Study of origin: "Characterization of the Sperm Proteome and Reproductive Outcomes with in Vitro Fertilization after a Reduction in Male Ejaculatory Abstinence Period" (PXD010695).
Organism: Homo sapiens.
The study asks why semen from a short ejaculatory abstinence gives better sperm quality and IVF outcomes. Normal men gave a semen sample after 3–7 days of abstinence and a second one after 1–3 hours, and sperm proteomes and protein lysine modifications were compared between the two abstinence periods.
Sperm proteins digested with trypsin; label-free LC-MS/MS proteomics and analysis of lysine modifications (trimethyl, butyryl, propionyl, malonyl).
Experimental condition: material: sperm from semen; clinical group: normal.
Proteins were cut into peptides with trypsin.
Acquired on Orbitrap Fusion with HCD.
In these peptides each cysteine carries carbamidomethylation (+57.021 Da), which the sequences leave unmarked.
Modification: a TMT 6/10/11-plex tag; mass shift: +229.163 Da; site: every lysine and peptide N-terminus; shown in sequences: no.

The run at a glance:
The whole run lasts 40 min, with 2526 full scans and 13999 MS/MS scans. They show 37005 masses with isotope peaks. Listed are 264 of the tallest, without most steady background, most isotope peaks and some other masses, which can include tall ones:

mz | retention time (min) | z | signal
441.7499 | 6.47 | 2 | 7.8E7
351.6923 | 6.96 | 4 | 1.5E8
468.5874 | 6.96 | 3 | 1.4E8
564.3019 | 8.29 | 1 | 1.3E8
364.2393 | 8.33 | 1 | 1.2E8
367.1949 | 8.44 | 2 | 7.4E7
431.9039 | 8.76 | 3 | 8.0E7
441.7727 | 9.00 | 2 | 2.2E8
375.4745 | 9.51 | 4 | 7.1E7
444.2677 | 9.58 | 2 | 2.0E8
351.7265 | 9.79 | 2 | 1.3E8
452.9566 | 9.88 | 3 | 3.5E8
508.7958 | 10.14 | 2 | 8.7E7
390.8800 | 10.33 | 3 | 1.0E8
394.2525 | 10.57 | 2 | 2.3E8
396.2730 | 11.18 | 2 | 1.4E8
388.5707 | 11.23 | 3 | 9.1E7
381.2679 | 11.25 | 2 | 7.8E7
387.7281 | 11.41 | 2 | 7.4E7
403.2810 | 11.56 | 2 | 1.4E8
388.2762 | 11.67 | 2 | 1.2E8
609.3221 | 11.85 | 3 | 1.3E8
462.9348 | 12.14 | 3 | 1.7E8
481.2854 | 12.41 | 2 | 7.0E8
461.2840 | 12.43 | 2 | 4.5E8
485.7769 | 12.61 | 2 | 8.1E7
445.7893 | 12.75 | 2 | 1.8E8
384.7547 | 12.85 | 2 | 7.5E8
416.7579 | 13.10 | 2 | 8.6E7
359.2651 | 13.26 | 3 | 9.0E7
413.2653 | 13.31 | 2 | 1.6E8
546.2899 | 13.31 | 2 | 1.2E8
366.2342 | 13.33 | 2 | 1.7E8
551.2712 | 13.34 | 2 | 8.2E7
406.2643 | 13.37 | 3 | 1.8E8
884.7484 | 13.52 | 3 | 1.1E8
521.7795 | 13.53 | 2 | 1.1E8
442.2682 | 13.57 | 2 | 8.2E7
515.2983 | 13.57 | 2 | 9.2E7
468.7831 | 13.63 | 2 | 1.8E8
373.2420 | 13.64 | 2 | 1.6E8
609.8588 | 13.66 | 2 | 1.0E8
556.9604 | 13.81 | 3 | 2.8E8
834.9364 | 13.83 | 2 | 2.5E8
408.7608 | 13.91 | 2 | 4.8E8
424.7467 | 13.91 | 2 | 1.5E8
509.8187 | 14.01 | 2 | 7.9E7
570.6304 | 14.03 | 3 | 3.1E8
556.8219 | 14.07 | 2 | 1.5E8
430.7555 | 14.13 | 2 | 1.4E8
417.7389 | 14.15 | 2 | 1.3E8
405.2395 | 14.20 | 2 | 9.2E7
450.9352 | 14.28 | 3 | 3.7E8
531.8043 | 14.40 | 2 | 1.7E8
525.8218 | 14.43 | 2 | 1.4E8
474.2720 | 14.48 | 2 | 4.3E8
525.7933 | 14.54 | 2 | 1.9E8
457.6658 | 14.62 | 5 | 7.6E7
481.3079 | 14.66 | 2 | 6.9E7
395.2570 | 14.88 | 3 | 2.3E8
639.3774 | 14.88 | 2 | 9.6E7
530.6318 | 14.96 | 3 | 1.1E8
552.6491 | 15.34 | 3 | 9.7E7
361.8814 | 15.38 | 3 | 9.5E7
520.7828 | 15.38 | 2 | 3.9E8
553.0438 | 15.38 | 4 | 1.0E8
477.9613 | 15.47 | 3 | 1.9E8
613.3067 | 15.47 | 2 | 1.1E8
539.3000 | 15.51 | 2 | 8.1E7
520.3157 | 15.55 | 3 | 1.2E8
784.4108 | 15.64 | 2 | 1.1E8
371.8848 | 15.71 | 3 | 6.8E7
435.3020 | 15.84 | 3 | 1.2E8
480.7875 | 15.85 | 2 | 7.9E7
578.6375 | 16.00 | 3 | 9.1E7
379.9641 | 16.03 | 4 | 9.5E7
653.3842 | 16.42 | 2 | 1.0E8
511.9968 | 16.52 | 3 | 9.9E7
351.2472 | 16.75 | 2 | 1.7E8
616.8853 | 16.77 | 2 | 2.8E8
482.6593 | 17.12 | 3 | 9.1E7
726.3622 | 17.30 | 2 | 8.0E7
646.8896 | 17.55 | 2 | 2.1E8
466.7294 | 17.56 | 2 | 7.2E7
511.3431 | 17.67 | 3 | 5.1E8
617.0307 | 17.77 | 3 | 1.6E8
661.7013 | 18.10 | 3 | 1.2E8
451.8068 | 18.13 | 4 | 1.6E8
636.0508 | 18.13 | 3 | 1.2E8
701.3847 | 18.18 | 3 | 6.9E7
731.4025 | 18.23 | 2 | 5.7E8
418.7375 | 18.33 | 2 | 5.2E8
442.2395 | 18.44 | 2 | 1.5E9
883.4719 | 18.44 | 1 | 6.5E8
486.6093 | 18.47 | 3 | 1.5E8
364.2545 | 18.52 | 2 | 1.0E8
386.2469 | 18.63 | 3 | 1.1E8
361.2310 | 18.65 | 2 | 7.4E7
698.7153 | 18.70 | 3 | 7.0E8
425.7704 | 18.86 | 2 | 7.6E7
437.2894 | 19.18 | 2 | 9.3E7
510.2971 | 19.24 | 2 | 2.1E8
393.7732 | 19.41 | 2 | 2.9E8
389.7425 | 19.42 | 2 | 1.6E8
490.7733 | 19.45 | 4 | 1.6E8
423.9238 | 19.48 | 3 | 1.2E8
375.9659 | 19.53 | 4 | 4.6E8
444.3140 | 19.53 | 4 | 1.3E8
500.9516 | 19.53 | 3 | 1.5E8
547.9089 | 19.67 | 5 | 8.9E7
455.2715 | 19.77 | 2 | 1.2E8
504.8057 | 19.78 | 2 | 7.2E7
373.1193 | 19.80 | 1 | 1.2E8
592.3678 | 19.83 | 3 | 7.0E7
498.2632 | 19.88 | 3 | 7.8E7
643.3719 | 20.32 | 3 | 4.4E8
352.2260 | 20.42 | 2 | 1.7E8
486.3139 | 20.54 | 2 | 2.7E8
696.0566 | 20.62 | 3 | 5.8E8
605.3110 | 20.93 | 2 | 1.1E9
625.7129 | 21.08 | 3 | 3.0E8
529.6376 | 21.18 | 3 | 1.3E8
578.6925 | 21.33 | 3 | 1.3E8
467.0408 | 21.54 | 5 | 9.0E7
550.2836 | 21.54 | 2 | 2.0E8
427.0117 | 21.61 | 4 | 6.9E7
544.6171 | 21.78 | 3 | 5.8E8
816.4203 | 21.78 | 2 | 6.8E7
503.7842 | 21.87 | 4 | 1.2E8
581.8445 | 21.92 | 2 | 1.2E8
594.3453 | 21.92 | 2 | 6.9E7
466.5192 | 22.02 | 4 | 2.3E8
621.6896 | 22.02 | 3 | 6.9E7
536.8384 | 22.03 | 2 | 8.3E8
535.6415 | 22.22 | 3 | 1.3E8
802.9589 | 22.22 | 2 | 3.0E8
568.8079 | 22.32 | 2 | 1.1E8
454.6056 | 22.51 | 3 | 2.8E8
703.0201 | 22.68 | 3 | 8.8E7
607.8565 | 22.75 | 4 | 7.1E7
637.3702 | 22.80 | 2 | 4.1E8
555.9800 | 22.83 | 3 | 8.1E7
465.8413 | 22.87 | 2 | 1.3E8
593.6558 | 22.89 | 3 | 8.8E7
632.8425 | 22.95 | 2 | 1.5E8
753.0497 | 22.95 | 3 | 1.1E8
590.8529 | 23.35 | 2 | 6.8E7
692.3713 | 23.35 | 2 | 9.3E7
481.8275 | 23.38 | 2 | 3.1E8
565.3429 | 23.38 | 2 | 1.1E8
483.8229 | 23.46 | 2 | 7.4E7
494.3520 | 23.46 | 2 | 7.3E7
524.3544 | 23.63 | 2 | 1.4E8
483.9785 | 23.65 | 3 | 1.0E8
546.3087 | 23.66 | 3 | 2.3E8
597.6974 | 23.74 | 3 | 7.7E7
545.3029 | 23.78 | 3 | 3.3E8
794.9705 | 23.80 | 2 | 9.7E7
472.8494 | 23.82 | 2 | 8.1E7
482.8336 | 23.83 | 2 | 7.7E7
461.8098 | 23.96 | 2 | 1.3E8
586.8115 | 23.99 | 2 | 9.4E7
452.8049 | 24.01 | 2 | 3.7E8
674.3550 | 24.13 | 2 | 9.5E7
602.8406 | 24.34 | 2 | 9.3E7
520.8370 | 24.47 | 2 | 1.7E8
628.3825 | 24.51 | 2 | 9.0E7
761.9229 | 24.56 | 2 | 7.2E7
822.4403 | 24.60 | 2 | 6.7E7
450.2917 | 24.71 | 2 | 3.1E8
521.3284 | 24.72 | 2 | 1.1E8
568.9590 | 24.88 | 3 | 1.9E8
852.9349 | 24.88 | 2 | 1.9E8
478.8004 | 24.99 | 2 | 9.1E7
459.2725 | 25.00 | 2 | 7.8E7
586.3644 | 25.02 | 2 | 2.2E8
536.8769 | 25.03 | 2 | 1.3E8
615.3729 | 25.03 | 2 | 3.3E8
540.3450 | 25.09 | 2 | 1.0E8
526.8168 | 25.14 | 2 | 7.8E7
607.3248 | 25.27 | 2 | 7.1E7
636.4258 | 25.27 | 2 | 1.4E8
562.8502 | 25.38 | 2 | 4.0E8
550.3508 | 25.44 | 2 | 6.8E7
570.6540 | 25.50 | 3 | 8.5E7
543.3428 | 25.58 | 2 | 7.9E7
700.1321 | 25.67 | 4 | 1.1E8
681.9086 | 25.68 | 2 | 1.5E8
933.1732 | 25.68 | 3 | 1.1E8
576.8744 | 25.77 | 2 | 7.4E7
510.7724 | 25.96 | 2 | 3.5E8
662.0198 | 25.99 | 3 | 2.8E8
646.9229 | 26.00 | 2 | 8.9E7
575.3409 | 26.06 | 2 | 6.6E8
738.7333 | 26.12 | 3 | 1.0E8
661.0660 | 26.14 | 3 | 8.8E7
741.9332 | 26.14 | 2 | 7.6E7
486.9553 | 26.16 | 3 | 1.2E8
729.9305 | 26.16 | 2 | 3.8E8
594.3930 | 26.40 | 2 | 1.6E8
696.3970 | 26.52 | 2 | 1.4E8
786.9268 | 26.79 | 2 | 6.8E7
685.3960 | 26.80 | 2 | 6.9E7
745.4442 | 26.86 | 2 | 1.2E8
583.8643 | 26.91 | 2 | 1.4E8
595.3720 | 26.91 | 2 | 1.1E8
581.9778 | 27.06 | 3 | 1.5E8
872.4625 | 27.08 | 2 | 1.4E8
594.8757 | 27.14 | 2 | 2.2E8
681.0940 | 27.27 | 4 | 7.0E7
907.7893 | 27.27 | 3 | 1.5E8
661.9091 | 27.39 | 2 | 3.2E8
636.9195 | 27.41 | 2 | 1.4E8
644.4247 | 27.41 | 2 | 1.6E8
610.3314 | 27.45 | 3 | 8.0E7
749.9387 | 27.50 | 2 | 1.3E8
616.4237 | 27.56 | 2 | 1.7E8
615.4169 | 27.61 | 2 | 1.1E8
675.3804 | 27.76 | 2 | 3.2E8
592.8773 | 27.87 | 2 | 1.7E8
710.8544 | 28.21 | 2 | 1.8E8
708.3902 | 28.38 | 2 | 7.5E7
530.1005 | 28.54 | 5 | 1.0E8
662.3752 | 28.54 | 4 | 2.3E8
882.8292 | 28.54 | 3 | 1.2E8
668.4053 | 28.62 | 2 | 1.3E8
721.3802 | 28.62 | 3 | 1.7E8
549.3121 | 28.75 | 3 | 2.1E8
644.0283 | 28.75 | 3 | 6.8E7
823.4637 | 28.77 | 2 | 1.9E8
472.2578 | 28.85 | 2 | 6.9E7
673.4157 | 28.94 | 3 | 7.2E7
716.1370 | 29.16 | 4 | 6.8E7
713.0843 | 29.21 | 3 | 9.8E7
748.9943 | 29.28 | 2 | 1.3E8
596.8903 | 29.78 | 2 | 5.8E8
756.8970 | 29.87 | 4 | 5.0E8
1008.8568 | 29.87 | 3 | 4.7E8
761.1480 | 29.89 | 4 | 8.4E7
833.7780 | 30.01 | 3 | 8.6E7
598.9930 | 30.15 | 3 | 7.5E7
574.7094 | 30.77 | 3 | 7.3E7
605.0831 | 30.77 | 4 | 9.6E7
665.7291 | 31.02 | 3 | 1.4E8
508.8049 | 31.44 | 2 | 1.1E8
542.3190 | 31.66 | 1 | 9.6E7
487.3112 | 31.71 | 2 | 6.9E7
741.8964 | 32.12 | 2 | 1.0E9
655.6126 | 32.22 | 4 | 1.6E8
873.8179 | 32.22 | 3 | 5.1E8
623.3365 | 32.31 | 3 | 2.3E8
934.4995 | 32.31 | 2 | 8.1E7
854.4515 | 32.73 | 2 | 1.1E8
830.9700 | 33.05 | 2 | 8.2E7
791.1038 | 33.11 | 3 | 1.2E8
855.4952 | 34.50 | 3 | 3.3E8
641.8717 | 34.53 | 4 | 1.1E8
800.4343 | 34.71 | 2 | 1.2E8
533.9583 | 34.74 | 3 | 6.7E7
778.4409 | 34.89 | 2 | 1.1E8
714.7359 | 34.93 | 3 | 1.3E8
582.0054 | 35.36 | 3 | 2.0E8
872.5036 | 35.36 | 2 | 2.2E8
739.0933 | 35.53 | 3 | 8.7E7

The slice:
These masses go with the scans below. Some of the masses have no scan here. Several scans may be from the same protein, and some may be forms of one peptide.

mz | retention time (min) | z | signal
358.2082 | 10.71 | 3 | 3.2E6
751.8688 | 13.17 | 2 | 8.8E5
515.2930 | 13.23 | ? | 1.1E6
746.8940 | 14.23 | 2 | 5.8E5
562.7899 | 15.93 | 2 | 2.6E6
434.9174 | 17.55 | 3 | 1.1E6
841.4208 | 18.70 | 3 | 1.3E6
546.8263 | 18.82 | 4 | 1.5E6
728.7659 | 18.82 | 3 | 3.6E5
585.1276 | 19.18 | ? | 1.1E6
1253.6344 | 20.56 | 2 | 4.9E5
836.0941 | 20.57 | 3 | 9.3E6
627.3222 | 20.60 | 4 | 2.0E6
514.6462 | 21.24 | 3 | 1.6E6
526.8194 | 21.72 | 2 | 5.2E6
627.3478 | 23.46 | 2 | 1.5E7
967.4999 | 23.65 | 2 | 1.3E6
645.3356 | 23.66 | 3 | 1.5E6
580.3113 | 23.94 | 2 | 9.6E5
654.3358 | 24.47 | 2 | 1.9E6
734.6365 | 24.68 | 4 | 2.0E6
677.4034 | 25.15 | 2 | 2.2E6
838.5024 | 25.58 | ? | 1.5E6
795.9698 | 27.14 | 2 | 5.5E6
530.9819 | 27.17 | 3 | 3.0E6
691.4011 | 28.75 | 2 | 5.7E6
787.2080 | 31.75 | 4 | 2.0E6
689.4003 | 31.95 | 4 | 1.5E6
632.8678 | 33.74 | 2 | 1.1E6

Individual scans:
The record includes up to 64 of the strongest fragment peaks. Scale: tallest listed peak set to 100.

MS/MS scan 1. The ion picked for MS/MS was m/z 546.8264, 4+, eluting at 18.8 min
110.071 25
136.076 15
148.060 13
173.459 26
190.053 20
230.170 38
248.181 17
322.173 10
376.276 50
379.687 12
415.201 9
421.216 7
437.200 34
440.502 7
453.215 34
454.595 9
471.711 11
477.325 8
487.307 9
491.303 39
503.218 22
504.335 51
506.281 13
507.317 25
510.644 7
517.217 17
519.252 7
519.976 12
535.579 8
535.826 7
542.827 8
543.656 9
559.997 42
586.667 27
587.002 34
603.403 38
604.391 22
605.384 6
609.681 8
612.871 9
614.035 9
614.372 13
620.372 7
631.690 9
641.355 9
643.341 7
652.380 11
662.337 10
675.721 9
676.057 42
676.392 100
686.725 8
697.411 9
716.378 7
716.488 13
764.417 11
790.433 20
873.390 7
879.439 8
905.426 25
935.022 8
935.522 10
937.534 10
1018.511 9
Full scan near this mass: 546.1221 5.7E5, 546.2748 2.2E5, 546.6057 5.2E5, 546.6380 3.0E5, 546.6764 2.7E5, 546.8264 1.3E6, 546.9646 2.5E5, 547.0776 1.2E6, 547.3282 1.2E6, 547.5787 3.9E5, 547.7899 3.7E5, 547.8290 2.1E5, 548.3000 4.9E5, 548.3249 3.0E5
Labelled peaks:
intact tag	230.170
y_1	376.276
y_2	507.317
b_9^3	559.997
y_10^3	614.035
y_10^3 13C	614.372
y_5	790.433
Match: DKFSTKPADMK (0.90)
From: Intraflagellar transport protein 172 homolog (IFT172, Q9UG01)

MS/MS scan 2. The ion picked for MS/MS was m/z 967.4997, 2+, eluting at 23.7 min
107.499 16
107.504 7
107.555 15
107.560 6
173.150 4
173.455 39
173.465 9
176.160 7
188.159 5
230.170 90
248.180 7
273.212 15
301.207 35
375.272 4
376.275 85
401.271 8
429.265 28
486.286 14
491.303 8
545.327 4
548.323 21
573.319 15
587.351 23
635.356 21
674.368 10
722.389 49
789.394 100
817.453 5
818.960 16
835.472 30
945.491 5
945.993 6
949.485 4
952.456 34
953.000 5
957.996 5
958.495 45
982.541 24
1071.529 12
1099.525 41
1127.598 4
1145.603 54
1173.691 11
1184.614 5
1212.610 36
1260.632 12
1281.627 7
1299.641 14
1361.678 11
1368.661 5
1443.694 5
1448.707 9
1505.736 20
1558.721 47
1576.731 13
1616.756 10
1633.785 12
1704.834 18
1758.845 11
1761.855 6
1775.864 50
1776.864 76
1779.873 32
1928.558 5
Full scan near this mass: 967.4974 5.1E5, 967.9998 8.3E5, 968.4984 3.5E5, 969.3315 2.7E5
Labelled peaks:
intact tag	230.170
a_1	273.212
b_1	301.207
y_1	376.275
a_2	401.271
b_2	429.265
b_3	486.286
y_2	491.303
a_4	545.327
y_3	548.323
b_4	573.319
y_4	635.356
b_5	674.368
y_5	722.389
b_6	789.394
y_6-H2O	817.453
y_6	835.472
b_7	952.456
prec-H2O^2	958.495
y_7	982.541
a_8	1071.529
b_8	1099.525
y_8-H2O	1127.598
y_8	1145.603
a_9	1184.614
b_9	1212.610
y_9	1260.632
b_10-H2O	1281.627
b_10	1299.641
y_10	1361.678
b_11-H2O	1368.661
b_12	1443.694
y_11	1448.707
y_12	1505.736
b_13	1558.721
y_13-NH3	1616.756
y_13	1633.785
Match: AQGSTDYFLSSGDK (0.99)
From: Phytanoyl-CoA dioxygenase domain-containing protein 1 (PHYHD1, Q5SRE7)

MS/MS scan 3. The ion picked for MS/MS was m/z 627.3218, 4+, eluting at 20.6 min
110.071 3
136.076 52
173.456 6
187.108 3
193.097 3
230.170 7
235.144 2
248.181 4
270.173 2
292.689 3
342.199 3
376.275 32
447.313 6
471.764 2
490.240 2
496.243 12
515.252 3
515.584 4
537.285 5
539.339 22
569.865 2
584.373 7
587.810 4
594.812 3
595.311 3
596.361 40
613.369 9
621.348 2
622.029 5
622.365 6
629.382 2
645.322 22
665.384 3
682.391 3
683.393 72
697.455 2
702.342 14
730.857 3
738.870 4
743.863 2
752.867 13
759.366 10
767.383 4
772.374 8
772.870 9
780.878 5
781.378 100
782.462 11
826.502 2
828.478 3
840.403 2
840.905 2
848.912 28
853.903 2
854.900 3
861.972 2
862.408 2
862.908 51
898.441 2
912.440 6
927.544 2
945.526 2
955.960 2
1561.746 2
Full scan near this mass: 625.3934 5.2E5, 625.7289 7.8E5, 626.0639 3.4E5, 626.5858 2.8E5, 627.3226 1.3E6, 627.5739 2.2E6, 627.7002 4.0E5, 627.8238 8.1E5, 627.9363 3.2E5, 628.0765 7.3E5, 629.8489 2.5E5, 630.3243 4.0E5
Labelled peaks:
Y immonium	136.076
int VS	187.108
intact tag	230.170
y_2^2	270.173
y_4^2	342.199
y_1	376.275
b_7^2	471.764
b_8^2	537.285
y_2	539.339
b_9^2	587.810
y_3	596.361
b_10^2	645.322
y_4-H2O	665.384
y_4	683.393
b_11^2	702.342
b_12-H2O^2	743.863
b_12^2	752.867
b_13-H2O^2	772.374
b_13-NH3^2	772.870
b_13^2	781.378
y_5	782.462
b_14-H2O^2	853.903
b_14^2	862.908
b_15^2	912.440
y_6	945.526
b_16^2	955.960
b_13	1561.746
Match: GIAGREEMTDNTGYVSGYK (0.99)
From: Tubulin polymerization-promoting protein family member 2 (TPPP2, P59282)

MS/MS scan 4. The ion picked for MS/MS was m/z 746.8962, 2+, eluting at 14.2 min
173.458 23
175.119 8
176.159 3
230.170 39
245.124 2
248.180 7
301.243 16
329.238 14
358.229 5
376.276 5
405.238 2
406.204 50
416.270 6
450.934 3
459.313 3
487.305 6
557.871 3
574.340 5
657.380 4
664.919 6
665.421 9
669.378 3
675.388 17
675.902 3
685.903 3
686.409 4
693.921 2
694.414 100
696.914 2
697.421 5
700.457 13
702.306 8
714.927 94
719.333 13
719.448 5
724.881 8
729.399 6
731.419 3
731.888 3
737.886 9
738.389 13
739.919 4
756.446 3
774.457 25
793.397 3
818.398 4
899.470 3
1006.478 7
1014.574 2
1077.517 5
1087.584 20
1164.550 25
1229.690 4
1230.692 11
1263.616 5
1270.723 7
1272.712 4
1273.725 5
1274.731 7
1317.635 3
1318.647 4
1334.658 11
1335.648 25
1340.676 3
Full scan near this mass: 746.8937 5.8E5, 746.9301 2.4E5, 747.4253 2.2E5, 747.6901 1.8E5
Labelled peaks:
y_1	175.119
intact tag	230.170
y_2-NH3	245.124
a_1	301.243
b_1	329.238
y_4	406.204
b_2	416.270
a_3	459.313
b_3	487.305
b_4	574.340
b_5-H2O	657.380
b_5	675.388
y_7-NH3	702.306
y_7	719.333
prec-H2O^2	737.886
prec-H2O^2 13C	738.389
b_6-H2O	756.446
b_6	774.457
y_8	818.398
y_10	1006.478
y_11	1077.517
b_9	1087.584
y_12	1164.550
Match: VSASTVPTDGSSR (0.99)
From: Mitochondrial antiviral-signaling protein (MAVS, Q7Z434)

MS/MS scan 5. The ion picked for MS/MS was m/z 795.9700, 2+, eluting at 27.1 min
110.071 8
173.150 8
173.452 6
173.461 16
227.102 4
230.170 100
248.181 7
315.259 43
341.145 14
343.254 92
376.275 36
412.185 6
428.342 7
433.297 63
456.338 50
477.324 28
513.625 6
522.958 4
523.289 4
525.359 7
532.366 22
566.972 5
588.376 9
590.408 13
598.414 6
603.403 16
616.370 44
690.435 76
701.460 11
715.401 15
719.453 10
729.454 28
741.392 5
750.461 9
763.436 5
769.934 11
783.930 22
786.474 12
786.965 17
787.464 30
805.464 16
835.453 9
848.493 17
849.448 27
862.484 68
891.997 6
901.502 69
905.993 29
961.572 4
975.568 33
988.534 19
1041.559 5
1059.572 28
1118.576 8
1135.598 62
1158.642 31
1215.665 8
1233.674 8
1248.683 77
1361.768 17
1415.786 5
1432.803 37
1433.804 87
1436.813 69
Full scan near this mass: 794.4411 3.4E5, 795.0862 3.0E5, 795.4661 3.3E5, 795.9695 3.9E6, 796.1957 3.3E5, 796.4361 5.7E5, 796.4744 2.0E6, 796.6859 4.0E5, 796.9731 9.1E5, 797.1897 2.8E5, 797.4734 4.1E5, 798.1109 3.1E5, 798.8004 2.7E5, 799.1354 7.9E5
Labelled peaks:
intact tag	230.170
a_1	315.259
b_1	343.254
y_1	376.275
a_2	428.342
y_2	433.297
b_2	456.338
y_3	532.366
a_3	588.376
y_4	603.403
b_3	616.370
y_5	690.435
a_4	701.460
b_4	729.454
b_5	786.474
prec-H2O^2	786.965
prec-H2O^2 13C	787.464
y_6	805.464
y_7	862.484
b_6	901.502
y_8	975.568
b_7	988.534
b_8-H2O	1041.559
b_8	1059.572
y_9-NH3	1118.576
y_9	1135.598
b_9	1158.642
b_10	1215.665
y_10	1248.683
Match: IICLGDSAVGK (0.99)
From: Rab-like protein 2A (RABL2A, Q9UBK7) (or a close relative)

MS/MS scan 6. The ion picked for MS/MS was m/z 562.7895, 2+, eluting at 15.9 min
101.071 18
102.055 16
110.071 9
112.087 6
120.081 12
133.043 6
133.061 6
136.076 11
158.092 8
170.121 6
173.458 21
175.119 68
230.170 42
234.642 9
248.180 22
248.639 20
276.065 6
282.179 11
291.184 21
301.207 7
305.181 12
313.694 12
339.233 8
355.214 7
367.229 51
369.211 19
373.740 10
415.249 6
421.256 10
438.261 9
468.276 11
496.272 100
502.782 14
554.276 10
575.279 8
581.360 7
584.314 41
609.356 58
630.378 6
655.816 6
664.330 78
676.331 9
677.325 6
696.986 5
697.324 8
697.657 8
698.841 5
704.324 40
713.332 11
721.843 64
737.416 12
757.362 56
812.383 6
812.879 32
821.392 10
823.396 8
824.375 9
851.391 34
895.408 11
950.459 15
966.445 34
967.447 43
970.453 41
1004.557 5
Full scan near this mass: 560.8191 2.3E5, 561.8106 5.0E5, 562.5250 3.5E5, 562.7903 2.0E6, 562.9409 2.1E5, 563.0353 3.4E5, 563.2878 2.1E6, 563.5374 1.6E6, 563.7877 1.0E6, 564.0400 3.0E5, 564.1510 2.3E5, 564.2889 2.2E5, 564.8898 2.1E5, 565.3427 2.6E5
Labelled peaks:
E immonium	102.055
R-NH3 immonium	112.087
F immonium	120.081
C(cam) immonium	133.043
y_1-NH3	158.092
y_1	175.119
intact tag	230.170
b_1	301.207
b_2	415.249
y_3	421.256
prec-NH3^2	554.276
b_3	575.279
a_4	676.331
b_4	704.324
a_5	823.396
y_6	824.375
b_5	851.391
b_6	950.459
Match: ANCEFVR (0.99)
From: Transcobalamin-2 (TCN2, P20062)

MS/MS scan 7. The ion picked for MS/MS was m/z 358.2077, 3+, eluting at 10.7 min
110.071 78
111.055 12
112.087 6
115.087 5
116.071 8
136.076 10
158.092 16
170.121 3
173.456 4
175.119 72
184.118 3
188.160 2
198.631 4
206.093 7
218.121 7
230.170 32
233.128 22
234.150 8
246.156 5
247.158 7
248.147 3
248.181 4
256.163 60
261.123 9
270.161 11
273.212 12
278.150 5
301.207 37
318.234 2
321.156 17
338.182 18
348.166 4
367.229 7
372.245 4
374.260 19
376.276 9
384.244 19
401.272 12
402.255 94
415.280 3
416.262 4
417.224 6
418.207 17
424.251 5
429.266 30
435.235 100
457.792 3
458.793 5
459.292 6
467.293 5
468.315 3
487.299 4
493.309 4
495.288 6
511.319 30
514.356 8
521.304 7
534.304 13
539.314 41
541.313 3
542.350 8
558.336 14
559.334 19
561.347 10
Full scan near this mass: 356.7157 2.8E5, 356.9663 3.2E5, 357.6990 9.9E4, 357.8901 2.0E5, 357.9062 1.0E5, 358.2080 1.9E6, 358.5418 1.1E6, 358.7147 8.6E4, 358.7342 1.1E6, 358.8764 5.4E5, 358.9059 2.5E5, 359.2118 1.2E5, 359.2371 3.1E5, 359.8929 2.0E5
Labelled peaks:
H immonium	110.071
R-NH3 immonium	112.087
Y immonium	136.076
y_1-NH3	158.092
y_1	175.119
y_3^2	218.121
intact tag	230.170
int PY-CO	233.128
int PY	261.123
b_3^2	270.161
a_1	273.212
b_1	301.207
y_2-NH3	321.156
y_2	338.182
a_2	374.260
b_2-H2O	384.244
b_2	402.255
y_3-H2O	417.224
y_3-NH3	418.207
y_3	435.235
a_3	511.319
b_3-H2O	521.304
y_4	534.304
b_3	539.314
Match: ATHVPYR (0.99)
From: Kinesin-like protein KIF21A (KIF21A, Q7Z4S6)

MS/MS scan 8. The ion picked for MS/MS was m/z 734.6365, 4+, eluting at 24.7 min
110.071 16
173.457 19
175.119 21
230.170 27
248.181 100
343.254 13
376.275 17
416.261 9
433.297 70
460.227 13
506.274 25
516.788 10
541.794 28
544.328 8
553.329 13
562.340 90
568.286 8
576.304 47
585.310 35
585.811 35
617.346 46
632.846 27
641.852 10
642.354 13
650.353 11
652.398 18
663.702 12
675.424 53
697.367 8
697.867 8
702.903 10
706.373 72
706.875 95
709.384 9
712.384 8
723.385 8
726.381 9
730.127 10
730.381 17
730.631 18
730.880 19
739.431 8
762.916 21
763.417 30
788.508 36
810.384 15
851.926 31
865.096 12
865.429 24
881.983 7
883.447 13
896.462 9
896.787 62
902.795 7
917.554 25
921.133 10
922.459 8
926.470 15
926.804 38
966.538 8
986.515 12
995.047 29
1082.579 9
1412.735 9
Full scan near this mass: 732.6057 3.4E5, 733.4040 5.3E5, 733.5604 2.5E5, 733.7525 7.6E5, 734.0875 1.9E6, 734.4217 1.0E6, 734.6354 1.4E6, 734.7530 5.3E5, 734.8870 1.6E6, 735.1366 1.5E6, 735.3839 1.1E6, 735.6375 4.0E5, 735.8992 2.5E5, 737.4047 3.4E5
Labelled peaks: nothing assigned
Match: no confident match

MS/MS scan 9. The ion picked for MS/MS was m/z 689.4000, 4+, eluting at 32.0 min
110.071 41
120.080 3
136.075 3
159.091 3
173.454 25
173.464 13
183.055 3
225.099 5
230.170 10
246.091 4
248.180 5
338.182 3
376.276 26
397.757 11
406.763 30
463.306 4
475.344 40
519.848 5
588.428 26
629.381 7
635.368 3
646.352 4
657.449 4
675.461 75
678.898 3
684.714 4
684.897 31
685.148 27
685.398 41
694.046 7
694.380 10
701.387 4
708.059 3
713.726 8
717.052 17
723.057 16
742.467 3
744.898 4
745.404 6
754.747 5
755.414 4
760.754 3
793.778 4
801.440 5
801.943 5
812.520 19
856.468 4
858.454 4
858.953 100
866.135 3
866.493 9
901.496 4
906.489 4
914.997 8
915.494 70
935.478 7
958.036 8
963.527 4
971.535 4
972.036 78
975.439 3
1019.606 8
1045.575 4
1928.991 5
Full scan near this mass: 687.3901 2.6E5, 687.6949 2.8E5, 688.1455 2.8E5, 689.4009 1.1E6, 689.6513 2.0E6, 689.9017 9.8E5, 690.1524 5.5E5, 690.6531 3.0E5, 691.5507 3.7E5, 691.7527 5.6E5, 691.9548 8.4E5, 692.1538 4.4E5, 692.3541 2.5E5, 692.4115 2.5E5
Labelled peaks:
H immonium	110.071
int HS	225.099
intact tag	230.170
int LHS	338.182
y_1	376.276
y_5-H2O^2	397.757
y_5^2	406.763
y_6^2	463.306
y_2	475.344
y_7^2	519.848
y_3	588.428
b_4	629.381
y_4-H2O	657.449
y_4	675.461
prec-H2O^4	684.897
prec-NH3^4	685.148
prec-NH3^4 13C	685.398
b_17^3	694.046
b_17^3 13C	694.380
b_11^2	701.387
b_18^3	723.057
b_5	742.467
b_12^2	744.898
b_12^2 13C	745.404
b_19^3	760.754
b_20^3	793.778
b_13^2	801.440
b_13^2 13C	801.943
y_5	812.520
b_14^2	858.953
b_15-H2O^2	906.489
b_15^2	915.494
b_16^2	972.036
b_8	1045.575
Match: AQSLLSTDREASIDILHSIVK (0.99)
From: 26S proteasome non-ATPase regulatory subunit 11 (PSMD11, O00231)

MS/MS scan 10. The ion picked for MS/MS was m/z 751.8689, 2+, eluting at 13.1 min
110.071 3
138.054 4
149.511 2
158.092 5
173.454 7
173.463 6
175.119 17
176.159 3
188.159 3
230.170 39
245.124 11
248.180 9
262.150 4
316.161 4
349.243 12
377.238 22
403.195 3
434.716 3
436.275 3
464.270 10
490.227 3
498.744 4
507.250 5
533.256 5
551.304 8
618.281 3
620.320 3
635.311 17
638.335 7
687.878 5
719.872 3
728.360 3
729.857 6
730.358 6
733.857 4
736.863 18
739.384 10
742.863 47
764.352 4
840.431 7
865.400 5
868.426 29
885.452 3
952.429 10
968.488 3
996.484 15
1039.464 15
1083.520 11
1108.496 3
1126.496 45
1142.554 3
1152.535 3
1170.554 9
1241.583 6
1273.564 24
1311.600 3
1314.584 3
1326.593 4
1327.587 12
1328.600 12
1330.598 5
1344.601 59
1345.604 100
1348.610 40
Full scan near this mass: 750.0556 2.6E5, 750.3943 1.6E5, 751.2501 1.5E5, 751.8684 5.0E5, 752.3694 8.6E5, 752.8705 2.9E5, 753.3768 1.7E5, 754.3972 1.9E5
Labelled peaks:
y_1-NH3	158.092
y_1	175.119
intact tag	230.170
y_2-NH3	245.124
y_2	262.150
y_3-NH3	316.161
a_1	349.243
b_1	377.238
y_4-NH3	403.195
a_2	436.275
b_2	464.270
y_5-NH3	490.227
y_5	507.250
b_3	551.304
y_6-NH3	618.281
b_4-H2O	620.320
y_6	635.311
b_4	638.335
b_5	739.384
prec-H2O^2	742.863
y_7	764.352
a_6	840.431
y_8	865.400
b_6	868.426
y_9	952.429
a_7	968.488
b_7	996.484
y_10	1039.464
b_8	1083.520
y_11-H2O	1108.496
y_11	1126.496
a_9	1142.554
b_9-H2O	1152.535
b_9	1170.554
b_10	1241.583
b_11-NH3	1311.600
Match: FSSSTEQSSASR (0.99)
From: Segment polarity protein dishevelled homolog DVL-3 (DVL3, Q92997) (or a close relative)

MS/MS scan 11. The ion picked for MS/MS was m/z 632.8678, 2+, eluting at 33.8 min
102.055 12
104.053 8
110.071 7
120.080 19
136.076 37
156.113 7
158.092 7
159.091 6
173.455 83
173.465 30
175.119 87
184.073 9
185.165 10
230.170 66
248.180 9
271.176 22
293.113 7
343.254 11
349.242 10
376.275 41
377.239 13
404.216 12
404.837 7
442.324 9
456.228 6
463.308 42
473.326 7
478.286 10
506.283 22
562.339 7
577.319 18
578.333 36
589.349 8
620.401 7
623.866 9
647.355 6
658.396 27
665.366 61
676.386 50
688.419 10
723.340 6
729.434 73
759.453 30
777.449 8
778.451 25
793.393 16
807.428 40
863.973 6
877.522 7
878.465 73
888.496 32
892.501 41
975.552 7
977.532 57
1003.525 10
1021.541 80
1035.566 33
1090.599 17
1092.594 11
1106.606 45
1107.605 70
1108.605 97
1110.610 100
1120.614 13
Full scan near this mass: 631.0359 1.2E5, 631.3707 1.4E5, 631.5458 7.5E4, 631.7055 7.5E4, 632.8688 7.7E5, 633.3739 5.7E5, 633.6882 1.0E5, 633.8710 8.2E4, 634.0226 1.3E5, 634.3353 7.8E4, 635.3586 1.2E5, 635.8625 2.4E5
Labelled peaks:
E immonium	102.055
M immonium	104.053
F immonium	120.080
y_1-NH3	158.092
y_1	175.119
intact tag	230.170
y_2-NH3	271.176
a_1	349.242
b_1	377.239
a_2	478.286
b_2	506.283
b_3	577.319
y_5	589.349
prec-H2O^2	623.866
b_4	676.386
y_6	688.419
y_7	759.453
b_5	807.428
b_6	878.465
y_8	888.496
b_7	977.532
Match: FEAVMAVLR (0.99)
From: Uncharacterized aarF domain-containing protein kinase 5 (ADCK5, Q3MIX3)
Further peaks fit a co-eluting peptide: LVSEAYEVLSDSK, 3+, precursor 633.36. Ions: y_1 376.275, b_2 442.324, y_2 463.308, y_3 578.333, b_4 658.396, y_4 665.366, b_5 729.434, y_5 778.451, y_6 877.522, b_6 892.501, b_7 1021.541, b_8 1120.614

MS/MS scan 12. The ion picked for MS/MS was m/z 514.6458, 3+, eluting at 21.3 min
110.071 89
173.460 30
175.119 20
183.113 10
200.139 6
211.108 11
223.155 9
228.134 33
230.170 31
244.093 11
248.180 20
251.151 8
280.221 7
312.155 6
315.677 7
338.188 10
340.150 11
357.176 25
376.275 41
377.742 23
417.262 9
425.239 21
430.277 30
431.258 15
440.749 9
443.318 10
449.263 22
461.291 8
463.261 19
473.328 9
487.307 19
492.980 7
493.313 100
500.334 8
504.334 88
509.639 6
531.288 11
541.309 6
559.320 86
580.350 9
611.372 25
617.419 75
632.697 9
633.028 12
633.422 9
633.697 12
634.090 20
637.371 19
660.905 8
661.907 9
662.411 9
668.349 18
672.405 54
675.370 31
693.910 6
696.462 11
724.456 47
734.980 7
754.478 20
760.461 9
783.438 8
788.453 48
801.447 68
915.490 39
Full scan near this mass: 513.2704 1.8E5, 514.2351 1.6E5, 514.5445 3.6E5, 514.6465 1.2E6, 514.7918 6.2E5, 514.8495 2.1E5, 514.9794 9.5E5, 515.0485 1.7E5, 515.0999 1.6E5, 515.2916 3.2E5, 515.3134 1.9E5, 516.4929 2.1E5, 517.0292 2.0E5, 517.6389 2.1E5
Labelled peaks:
H immonium	110.071
intact tag	230.170
y_1	376.275
y_4^2	377.742
b_6^2	463.261
y_2-NH3	487.307
prec-CH4SO^3	493.313
y_2	504.334
b_4-CH4SO	611.372
y_3	617.419
b_4	675.370
b_5-CH4SO	724.456
y_4	754.478
a_5	760.461
b_5	788.453
Match: AM[Oxidation]INLHIQK (0.99)
From: CDGSH iron-sulfur domain-containing protein 1 (CISD1, Q9NZ45)

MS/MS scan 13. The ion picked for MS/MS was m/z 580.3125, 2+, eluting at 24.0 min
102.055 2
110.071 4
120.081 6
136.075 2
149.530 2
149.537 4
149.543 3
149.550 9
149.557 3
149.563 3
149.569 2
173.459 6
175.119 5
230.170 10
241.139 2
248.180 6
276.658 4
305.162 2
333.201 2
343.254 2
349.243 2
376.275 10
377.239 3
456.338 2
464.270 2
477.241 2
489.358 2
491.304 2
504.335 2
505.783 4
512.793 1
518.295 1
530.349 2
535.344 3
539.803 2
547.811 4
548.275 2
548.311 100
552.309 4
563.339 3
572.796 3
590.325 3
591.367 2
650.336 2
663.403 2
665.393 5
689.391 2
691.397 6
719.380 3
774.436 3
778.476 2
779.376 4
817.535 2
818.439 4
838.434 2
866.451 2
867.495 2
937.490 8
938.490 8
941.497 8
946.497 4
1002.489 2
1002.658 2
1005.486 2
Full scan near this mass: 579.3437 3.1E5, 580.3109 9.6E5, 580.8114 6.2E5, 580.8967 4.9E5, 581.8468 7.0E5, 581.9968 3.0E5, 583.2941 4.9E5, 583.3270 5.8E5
Labelled peaks:
F immonium	120.081
y_1	175.119
intact tag	230.170
y_2-NH3	305.162
a_1	349.243
b_1	377.239
b_2	464.270
a_3	535.344
prec-CH4SO^2	548.311
b_3	563.339
a_4	663.403
b_4	691.397
y_6-CH4SO	719.380
b_5-CH4SO	774.436
b_5	838.434
Match: FSVQM[Oxidation]FR (0.90)
From: Uromodulin (UMOD, P07911)

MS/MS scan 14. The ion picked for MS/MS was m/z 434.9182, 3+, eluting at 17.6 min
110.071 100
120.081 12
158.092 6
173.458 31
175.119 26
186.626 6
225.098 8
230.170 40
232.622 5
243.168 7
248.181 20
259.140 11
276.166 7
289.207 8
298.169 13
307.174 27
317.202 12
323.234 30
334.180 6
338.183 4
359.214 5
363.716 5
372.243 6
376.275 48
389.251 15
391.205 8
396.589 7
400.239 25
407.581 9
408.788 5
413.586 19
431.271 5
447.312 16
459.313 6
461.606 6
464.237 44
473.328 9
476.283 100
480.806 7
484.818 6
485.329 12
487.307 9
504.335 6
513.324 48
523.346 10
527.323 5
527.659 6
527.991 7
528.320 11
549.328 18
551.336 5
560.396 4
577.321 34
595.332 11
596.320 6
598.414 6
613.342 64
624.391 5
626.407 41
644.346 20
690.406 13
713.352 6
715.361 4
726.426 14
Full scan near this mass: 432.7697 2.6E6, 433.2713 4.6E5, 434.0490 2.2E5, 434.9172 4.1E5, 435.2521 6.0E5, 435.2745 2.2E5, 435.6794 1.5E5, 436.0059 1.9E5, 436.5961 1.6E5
Labelled peaks:
H immonium	110.071
y_1-NH3	158.092
y_1	175.119
int HS	225.098
intact tag	230.170
y_2-NH3	259.140
y_2	276.166
a_1	289.207
y_5-H2O^2	298.169
y_5^2	307.174
b_1	317.202
int LHS	338.183
y_6^2	363.716
y_3	389.251
b_2-CH4SO	400.239
prec-CH4SO^3	413.586
b_2	464.237
y_4	476.283
b_3-CH4SO	513.324
a_3	549.328
b_3	577.321
y_5-H2O	595.332
y_5-NH3	596.320
y_5	613.342
b_4-CH4SO	626.407
b_4	690.406
y_6	726.426
Match: SM[Oxidation]ILHSITR (0.99)
From: Armadillo repeat-containing protein 12 (ARMC12, Q5T9G4)

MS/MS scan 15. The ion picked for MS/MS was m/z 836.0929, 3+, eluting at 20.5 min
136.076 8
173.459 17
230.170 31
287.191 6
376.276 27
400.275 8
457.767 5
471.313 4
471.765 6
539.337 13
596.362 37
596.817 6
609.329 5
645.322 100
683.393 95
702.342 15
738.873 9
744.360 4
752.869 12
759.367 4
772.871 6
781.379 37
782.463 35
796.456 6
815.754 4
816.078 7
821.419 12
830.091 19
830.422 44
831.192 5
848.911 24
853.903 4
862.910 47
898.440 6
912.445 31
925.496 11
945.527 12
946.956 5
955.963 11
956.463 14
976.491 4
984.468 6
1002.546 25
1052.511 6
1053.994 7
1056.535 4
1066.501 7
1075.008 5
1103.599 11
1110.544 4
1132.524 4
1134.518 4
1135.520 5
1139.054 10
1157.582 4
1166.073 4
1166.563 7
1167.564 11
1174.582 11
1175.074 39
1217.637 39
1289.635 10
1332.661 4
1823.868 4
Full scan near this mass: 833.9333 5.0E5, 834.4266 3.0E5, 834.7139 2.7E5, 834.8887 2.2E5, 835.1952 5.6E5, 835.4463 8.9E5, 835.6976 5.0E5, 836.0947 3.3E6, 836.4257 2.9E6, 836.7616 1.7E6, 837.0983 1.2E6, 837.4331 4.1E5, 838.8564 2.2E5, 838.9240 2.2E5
Same neutral mass as scan 3, in a different charge state and at about the same time. Shared peaks include scan 3's b_15^2, b_16^2, y_1, y_2, y_3, y_4, y_5 and y_6.
Labelled peaks:
Y immonium	136.076
intact tag	230.170
b_1	287.191
y_1	376.276
b_2	400.275
b_3	471.313
b_7^2	471.765
y_2	539.337
y_3	596.362
b_10^2	645.322
y_4	683.393
b_11^2	702.342
b_12-NH3^2	744.360
b_12^2	752.869
b_13-NH3^2	772.871
b_13^2	781.379
y_5	782.463
b_6-NH3	796.456
prec-H2O^3	830.091
prec-NH3^3	830.422
b_14-H2O^2	853.903
b_14^2	862.910
b_15^2	912.445
b_7-NH3	925.496
y_6	945.527
b_16-H2O^2	946.956
b_16^2	955.963
b_16^2 13C	956.463
b_17^2	984.468
y_7	1002.546
y_17^2	1053.994
b_8-NH3	1056.535
y_8	1103.599
y_18^2	1110.544
b_9-NH3	1157.582
y_9	1217.637
b_10	1289.635
y_10	1332.661
b_15	1823.868
Match: GIAGREEMTDNTGYVSGYK (0.99)
From: Tubulin polymerization-promoting protein family member 2 (TPPP2, P59282)

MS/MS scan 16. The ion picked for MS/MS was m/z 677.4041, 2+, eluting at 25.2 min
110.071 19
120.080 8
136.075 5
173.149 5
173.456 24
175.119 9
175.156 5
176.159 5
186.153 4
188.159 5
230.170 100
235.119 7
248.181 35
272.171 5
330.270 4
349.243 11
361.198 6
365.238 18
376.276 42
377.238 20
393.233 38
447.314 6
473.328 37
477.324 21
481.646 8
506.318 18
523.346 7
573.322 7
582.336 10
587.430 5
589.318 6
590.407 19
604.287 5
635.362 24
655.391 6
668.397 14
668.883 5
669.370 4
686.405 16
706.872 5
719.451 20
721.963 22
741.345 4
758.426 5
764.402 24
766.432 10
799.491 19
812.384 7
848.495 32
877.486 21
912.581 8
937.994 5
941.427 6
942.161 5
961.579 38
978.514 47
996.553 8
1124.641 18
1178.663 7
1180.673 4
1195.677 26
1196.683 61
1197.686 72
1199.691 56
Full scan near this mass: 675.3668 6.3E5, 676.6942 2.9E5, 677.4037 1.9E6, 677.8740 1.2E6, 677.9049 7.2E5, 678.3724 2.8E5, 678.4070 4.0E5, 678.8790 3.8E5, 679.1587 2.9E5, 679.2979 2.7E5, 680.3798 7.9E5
Labelled peaks:
Y immonium	136.075
intact tag	230.170
a_1	365.238
y_1	376.276
b_1	393.233
y_2	477.324
b_2	506.318
y_3	590.407
b_3	635.362
prec-H2O^2	668.397
y_4	719.451
b_4	764.402
y_5	848.495
b_5	877.486
y_6	961.579
Match: YIEELTK (0.99)
From: Golgin subfamily A member 6-like protein 1 (GOLGA6L1, Q8N7Z2) (or a close relative)

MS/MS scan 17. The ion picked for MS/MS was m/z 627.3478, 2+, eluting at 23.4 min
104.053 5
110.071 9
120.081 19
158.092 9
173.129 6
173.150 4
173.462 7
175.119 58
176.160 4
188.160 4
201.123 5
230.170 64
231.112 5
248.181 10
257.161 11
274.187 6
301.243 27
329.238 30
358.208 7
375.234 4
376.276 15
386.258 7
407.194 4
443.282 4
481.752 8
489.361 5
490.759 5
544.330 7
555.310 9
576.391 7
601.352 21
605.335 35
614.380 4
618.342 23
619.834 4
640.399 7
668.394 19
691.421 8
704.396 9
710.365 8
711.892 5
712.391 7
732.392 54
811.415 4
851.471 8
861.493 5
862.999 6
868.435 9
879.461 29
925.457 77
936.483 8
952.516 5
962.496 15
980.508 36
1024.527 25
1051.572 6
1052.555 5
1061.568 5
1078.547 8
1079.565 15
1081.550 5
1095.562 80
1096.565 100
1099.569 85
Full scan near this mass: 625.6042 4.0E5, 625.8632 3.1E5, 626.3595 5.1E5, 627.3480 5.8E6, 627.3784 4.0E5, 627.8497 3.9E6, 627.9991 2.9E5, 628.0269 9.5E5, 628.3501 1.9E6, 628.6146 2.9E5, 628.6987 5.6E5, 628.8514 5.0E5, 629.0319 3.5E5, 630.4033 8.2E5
Labelled peaks:
M immonium	104.053
F immonium	120.081
y_1-NH3	158.092
int TV-CO	173.129
y_1	175.119
int TV	201.123
intact tag	230.170
y_2-NH3	257.161
y_2	274.187
a_1	301.243
b_1	329.238
y_3-NH3	358.208
y_3	375.234
b_2	386.258
b_3	443.282
b_4	544.330
b_5	601.352
prec-H2O^2	618.342
a_6	704.396
y_6	710.365
b_6	732.392
y_7	811.415
a_7	851.471
y_8	868.435
b_7	879.461
y_9	925.457
a_8	952.516
b_8-H2O	962.496
b_8	980.508
b_9-H2O	1061.568
Match: VGGTGMFTVR (0.99)
From: Uromodulin (UMOD, P07911)

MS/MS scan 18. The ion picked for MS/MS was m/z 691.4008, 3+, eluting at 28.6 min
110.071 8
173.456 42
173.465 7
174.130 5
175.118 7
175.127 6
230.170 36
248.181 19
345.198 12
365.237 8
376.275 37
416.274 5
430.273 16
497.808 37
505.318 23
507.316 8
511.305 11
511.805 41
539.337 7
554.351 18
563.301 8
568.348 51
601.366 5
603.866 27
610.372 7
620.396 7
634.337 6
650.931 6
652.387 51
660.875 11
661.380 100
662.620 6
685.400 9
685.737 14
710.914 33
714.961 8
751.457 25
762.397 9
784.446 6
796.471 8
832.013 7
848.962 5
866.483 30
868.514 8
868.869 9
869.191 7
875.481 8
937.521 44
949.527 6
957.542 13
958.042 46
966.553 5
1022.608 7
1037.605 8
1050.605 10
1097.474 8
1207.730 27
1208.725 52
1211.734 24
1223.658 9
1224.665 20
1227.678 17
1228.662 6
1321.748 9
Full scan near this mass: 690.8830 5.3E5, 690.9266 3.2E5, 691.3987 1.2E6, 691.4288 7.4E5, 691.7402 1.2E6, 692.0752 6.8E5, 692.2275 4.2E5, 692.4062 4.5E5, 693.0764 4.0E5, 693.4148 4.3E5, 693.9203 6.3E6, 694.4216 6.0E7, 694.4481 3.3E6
Labelled peaks:
intact tag	230.170
y_1	376.275
b_4^2	430.273
y_2	505.318
b_5^2	511.805
b_6^2	568.348
b_7^2	603.866
y_3	652.387
b_8^2	661.380
prec-H2O^3	685.400
prec-H2O^3 13C	685.737
b_9^2	710.914
y_4	751.457
b_10^2	784.446
b_11^2	848.962
y_5	866.483
y_6	937.521
b_5	1022.608
y_7	1050.605
b_8	1321.748
Match: KGTNYLADVFEK (0.90)
From: Protein S100-A7 (S100A7, P31151)
Further peaks fit a co-eluting peptide: DAFAQLMK, 2+, precursor 691.40. Ions: y_2 507.316, b_3 563.301, y_3 620.396, b_4 634.337, b_5 762.397, b_6 875.481, y_7 1037.605

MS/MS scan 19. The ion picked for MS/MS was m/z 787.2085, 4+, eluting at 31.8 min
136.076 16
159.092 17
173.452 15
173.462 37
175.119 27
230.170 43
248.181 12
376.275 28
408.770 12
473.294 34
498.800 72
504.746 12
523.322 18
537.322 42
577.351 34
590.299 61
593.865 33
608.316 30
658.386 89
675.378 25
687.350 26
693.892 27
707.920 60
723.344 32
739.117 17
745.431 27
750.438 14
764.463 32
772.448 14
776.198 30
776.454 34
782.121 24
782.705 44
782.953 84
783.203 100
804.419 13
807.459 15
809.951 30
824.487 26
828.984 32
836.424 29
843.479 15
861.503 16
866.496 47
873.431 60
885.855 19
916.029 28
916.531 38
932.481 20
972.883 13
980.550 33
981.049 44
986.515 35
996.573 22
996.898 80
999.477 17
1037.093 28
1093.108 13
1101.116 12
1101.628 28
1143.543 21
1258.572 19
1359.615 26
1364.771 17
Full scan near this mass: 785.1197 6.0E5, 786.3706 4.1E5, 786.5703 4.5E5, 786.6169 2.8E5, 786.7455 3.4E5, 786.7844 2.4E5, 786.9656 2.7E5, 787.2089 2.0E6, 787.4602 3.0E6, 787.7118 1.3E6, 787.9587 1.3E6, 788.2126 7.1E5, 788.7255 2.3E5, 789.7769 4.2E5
Labelled peaks:
y_1	175.119
intact tag	230.170
b_3^2	408.770
b_4^2	473.294
b_5^2	537.322
b_6^2	593.865
b_7^2	658.386
y_6	675.378
b_8^2	707.920
y_11^2	745.431
b_9^2	764.463
prec-H2O^4	782.705
prec-NH3^4	782.953
prec-NH3^4 13C	783.203
y_7	804.419
y_12^2	809.951
b_15^3	824.487
b_10^2	828.984
y_13^2	866.496
b_17^3	885.855
y_14^2	916.029
y_14^2 13C	916.531
y_8	932.481
y_15^2	980.550
y_15^2 13C	981.049
y_16^2	1037.093
y_17^2	1101.116
y_17^2 13C	1101.628
Match: KTQEQLEVLESLKQELATSQR (0.99)
From: Huntingtin-interacting protein 1 (HIP1, O00291)

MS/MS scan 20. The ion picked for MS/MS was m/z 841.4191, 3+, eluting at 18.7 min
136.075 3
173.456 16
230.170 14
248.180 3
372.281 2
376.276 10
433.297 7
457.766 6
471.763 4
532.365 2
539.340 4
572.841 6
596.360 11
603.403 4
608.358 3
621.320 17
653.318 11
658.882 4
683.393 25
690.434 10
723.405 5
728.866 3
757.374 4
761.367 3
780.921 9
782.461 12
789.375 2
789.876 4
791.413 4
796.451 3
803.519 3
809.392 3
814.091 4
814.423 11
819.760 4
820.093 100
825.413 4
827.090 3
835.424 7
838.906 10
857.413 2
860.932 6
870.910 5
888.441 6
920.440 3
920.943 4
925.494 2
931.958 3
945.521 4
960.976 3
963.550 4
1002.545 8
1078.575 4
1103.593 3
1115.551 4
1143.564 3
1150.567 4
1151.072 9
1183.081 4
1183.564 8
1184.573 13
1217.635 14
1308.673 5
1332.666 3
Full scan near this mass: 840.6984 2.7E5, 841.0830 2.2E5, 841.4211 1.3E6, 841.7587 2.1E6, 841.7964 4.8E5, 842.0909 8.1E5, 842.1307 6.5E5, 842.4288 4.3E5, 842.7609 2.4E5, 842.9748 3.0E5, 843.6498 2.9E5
Compared with scan 3, the neutral mass is about 15.98 Da heavier. Recurring here: scan 3's b_7^2, y_1, y_2, y_3, y_4, y_5 and y_6. Moved by the same mass, divided by the ion's charge: that scan's b_10^2 to 653.318, b_13^2 to 789.375, b_14^2 to 870.910, b_15^2 to 920.440.
Labelled peaks:
Y immonium	136.075
intact tag	230.170
a_2	372.281
y_1	376.276
b_7^2	471.763
y_2	539.340
y_3	596.360
b_10^2	653.318
y_4	683.393
y_5	782.461
b_13^2	789.375
b_13^2 13C	789.876
b_6-NH3	796.451
prec-CH4SO^3	820.093
prec-H2O^3	835.424
b_14^2	870.910
b_15^2	920.440
b_15^2 13C	920.943
b_7-NH3	925.494
y_6	945.521
y_7	1002.545
y_8	1103.593
y_9	1217.635
y_10	1332.666
Match: GIAGREEM[Oxidation]TDNTGYVSGYK (0.90)
From: Tubulin polymerization-promoting protein family member 2 (TPPP2, P59282)

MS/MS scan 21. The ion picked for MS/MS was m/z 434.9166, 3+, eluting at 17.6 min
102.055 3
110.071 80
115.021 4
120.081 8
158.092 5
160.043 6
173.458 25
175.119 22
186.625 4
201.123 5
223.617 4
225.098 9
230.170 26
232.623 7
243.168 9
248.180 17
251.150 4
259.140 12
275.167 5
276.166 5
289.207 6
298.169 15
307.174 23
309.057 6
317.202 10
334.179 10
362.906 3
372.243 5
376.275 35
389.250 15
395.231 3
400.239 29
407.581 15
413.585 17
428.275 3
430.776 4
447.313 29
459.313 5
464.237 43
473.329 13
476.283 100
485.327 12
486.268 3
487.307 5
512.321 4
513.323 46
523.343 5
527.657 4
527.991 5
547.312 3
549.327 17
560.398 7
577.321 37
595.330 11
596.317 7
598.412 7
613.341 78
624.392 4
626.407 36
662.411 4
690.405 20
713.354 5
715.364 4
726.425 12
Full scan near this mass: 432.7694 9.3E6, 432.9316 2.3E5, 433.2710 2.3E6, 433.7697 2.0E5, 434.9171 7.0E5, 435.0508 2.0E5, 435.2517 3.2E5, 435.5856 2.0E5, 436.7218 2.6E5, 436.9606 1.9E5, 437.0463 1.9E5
Same precursor as scan 14 and at about the same time. Shared peaks include that scan's b_4, y_1, y_2, y_3, y_4, y_5, y_5^2 and y_6.
Labelled peaks:
H immonium	110.071
y_1-NH3	158.092
y_1	175.119
int SI	201.123
int HS	225.098
intact tag	230.170
int LH	251.150
y_2-NH3	259.140
y_2	276.166
a_1	289.207
y_5-H2O^2	298.169
y_5^2	307.174
b_1	317.202
y_3	389.250
b_2-CH4SO	400.239
prec-CH4SO^3	413.585
b_2	464.237
y_4	476.283
b_3-CH4SO	513.323
a_3	549.327
b_3	577.321
y_5-H2O	595.330
y_5-NH3	596.317
y_5	613.341
b_4-CH4SO	626.407
a_4	662.411
b_4	690.405
y_6	726.425
Match: SM[Oxidation]ILHSITR (0.99)
From: Armadillo repeat-containing protein 12 (ARMC12, Q5T9G4)

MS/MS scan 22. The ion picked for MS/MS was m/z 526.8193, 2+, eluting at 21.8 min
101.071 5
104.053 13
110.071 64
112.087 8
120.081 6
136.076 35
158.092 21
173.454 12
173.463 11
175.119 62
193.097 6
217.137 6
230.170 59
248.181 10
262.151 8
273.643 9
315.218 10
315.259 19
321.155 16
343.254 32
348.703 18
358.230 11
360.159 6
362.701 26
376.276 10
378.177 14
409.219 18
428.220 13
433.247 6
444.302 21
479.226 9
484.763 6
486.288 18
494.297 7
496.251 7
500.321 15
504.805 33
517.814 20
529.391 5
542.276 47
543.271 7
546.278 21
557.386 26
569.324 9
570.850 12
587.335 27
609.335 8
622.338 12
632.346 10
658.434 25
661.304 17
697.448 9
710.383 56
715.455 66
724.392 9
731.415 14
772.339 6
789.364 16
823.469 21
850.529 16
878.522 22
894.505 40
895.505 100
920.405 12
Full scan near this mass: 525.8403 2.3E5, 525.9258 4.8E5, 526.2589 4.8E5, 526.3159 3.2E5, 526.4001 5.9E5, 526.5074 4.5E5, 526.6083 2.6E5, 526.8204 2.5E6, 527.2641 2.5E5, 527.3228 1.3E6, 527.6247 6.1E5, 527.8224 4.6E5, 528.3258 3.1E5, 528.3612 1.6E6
Labelled peaks:
R-NH3 immonium	112.087
Y immonium	136.076
y_1-NH3	158.092
y_1	175.119
intact tag	230.170
a_1	315.259
y_2-NH3	321.155
b_1	343.254
y_3-NH3	378.177
b_2	444.302
y_4-NH3	479.226
y_4	496.251
prec-H2O^2	517.814
a_3	529.391
b_3	557.386
y_5	609.335
b_4	658.434
b_5-H2O	697.448
y_6	710.383
b_5	715.455
a_6	850.529
b_6	878.522
Match: ITITGYR (0.99)
From: BOS complex subunit NOMO1 (NOMO1, Q15155) (or a close relative)
Further peaks fit a co-eluting peptide: QQTHMLDVMQDHFSR, 4+, precursor 526.26. Ions: y_2 262.151, y_3 409.219, b_2 486.288, y_4 546.278, b_3 587.335, y_5 661.304, b_4 724.392, y_6 789.364, y_7 920.405

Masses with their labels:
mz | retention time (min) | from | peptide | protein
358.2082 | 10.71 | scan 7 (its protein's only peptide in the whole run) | ATHVPYR | KIF21A (rests on one peptide)
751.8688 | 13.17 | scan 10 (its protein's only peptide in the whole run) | FSSSTEQSSASR | DVL3 (or a close relative) (rests on one peptide)
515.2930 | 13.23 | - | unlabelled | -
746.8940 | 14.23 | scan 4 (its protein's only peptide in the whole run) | VSASTVPTDGSSR | MAVS (rests on one peptide)
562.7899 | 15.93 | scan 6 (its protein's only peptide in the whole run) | ANCEFVR | TCN2 (rests on one peptide)
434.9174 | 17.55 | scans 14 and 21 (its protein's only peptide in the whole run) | SM[Oxidation]ILHSITR | ARMC12 (rests on one peptide)
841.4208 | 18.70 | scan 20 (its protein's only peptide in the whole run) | GIAGREEM[Oxidation]TDNTGYVSGYK | TPPP2 (rests on one peptide)
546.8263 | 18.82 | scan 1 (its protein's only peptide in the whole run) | DKFSTKPADMK | IFT172 (rests on one peptide)
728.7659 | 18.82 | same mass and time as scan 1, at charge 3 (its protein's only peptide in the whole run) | DKFSTKPADMK | IFT172 (rests on one peptide)
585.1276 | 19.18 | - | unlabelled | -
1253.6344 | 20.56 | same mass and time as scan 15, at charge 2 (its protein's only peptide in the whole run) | GIAGREEMTDNTGYVSGYK | TPPP2 (rests on one peptide)
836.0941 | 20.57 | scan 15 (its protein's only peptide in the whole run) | GIAGREEMTDNTGYVSGYK | TPPP2 (rests on one peptide)
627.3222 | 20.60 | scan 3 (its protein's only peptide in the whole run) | GIAGREEMTDNTGYVSGYK | TPPP2 (rests on one peptide)
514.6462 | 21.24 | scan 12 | AM[Oxidation]INLHIQK | CISD1
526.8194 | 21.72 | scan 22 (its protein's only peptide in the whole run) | ITITGYR | NOMO1 (or a close relative) (rests on one peptide)
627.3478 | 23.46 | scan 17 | VGGTGMFTVR | UMOD
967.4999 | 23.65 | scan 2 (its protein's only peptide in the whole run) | AQGSTDYFLSSGDK | PHYHD1 (rests on one peptide)
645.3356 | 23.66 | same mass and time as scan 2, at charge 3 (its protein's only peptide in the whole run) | AQGSTDYFLSSGDK | PHYHD1 (rests on one peptide)
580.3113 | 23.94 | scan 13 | FSVQM[Oxidation]FR | UMOD
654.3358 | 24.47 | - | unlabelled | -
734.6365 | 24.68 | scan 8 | unlabelled | -
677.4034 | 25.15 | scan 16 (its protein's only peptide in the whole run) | YIEELTK | GOLGA6L1 (or a close relative) (rests on one peptide)
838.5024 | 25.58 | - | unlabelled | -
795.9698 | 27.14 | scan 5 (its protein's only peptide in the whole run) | IICLGDSAVGK | RABL2A (or a close relative) (rests on one peptide)
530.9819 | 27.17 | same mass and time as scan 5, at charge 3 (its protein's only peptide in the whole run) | IICLGDSAVGK | RABL2A (or a close relative) (rests on one peptide)
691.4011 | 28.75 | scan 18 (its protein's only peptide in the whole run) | KGTNYLADVFEK | S100A7 (rests on one peptide)
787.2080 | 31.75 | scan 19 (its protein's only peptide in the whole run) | KTQEQLEVLESLKQELATSQR | HIP1 (rests on one peptide)
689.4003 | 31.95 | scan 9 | AQSLLSTDREASIDILHSIVK | PSMD11
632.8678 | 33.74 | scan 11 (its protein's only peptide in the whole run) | FEAVMAVLR | ADCK5 (rests on one peptide)

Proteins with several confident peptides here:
- Scans 13 and 17: 2 peptides of Uromodulin (UMOD, P07911). These scans cover residues 450-459 and 548-554 of its 640 residues.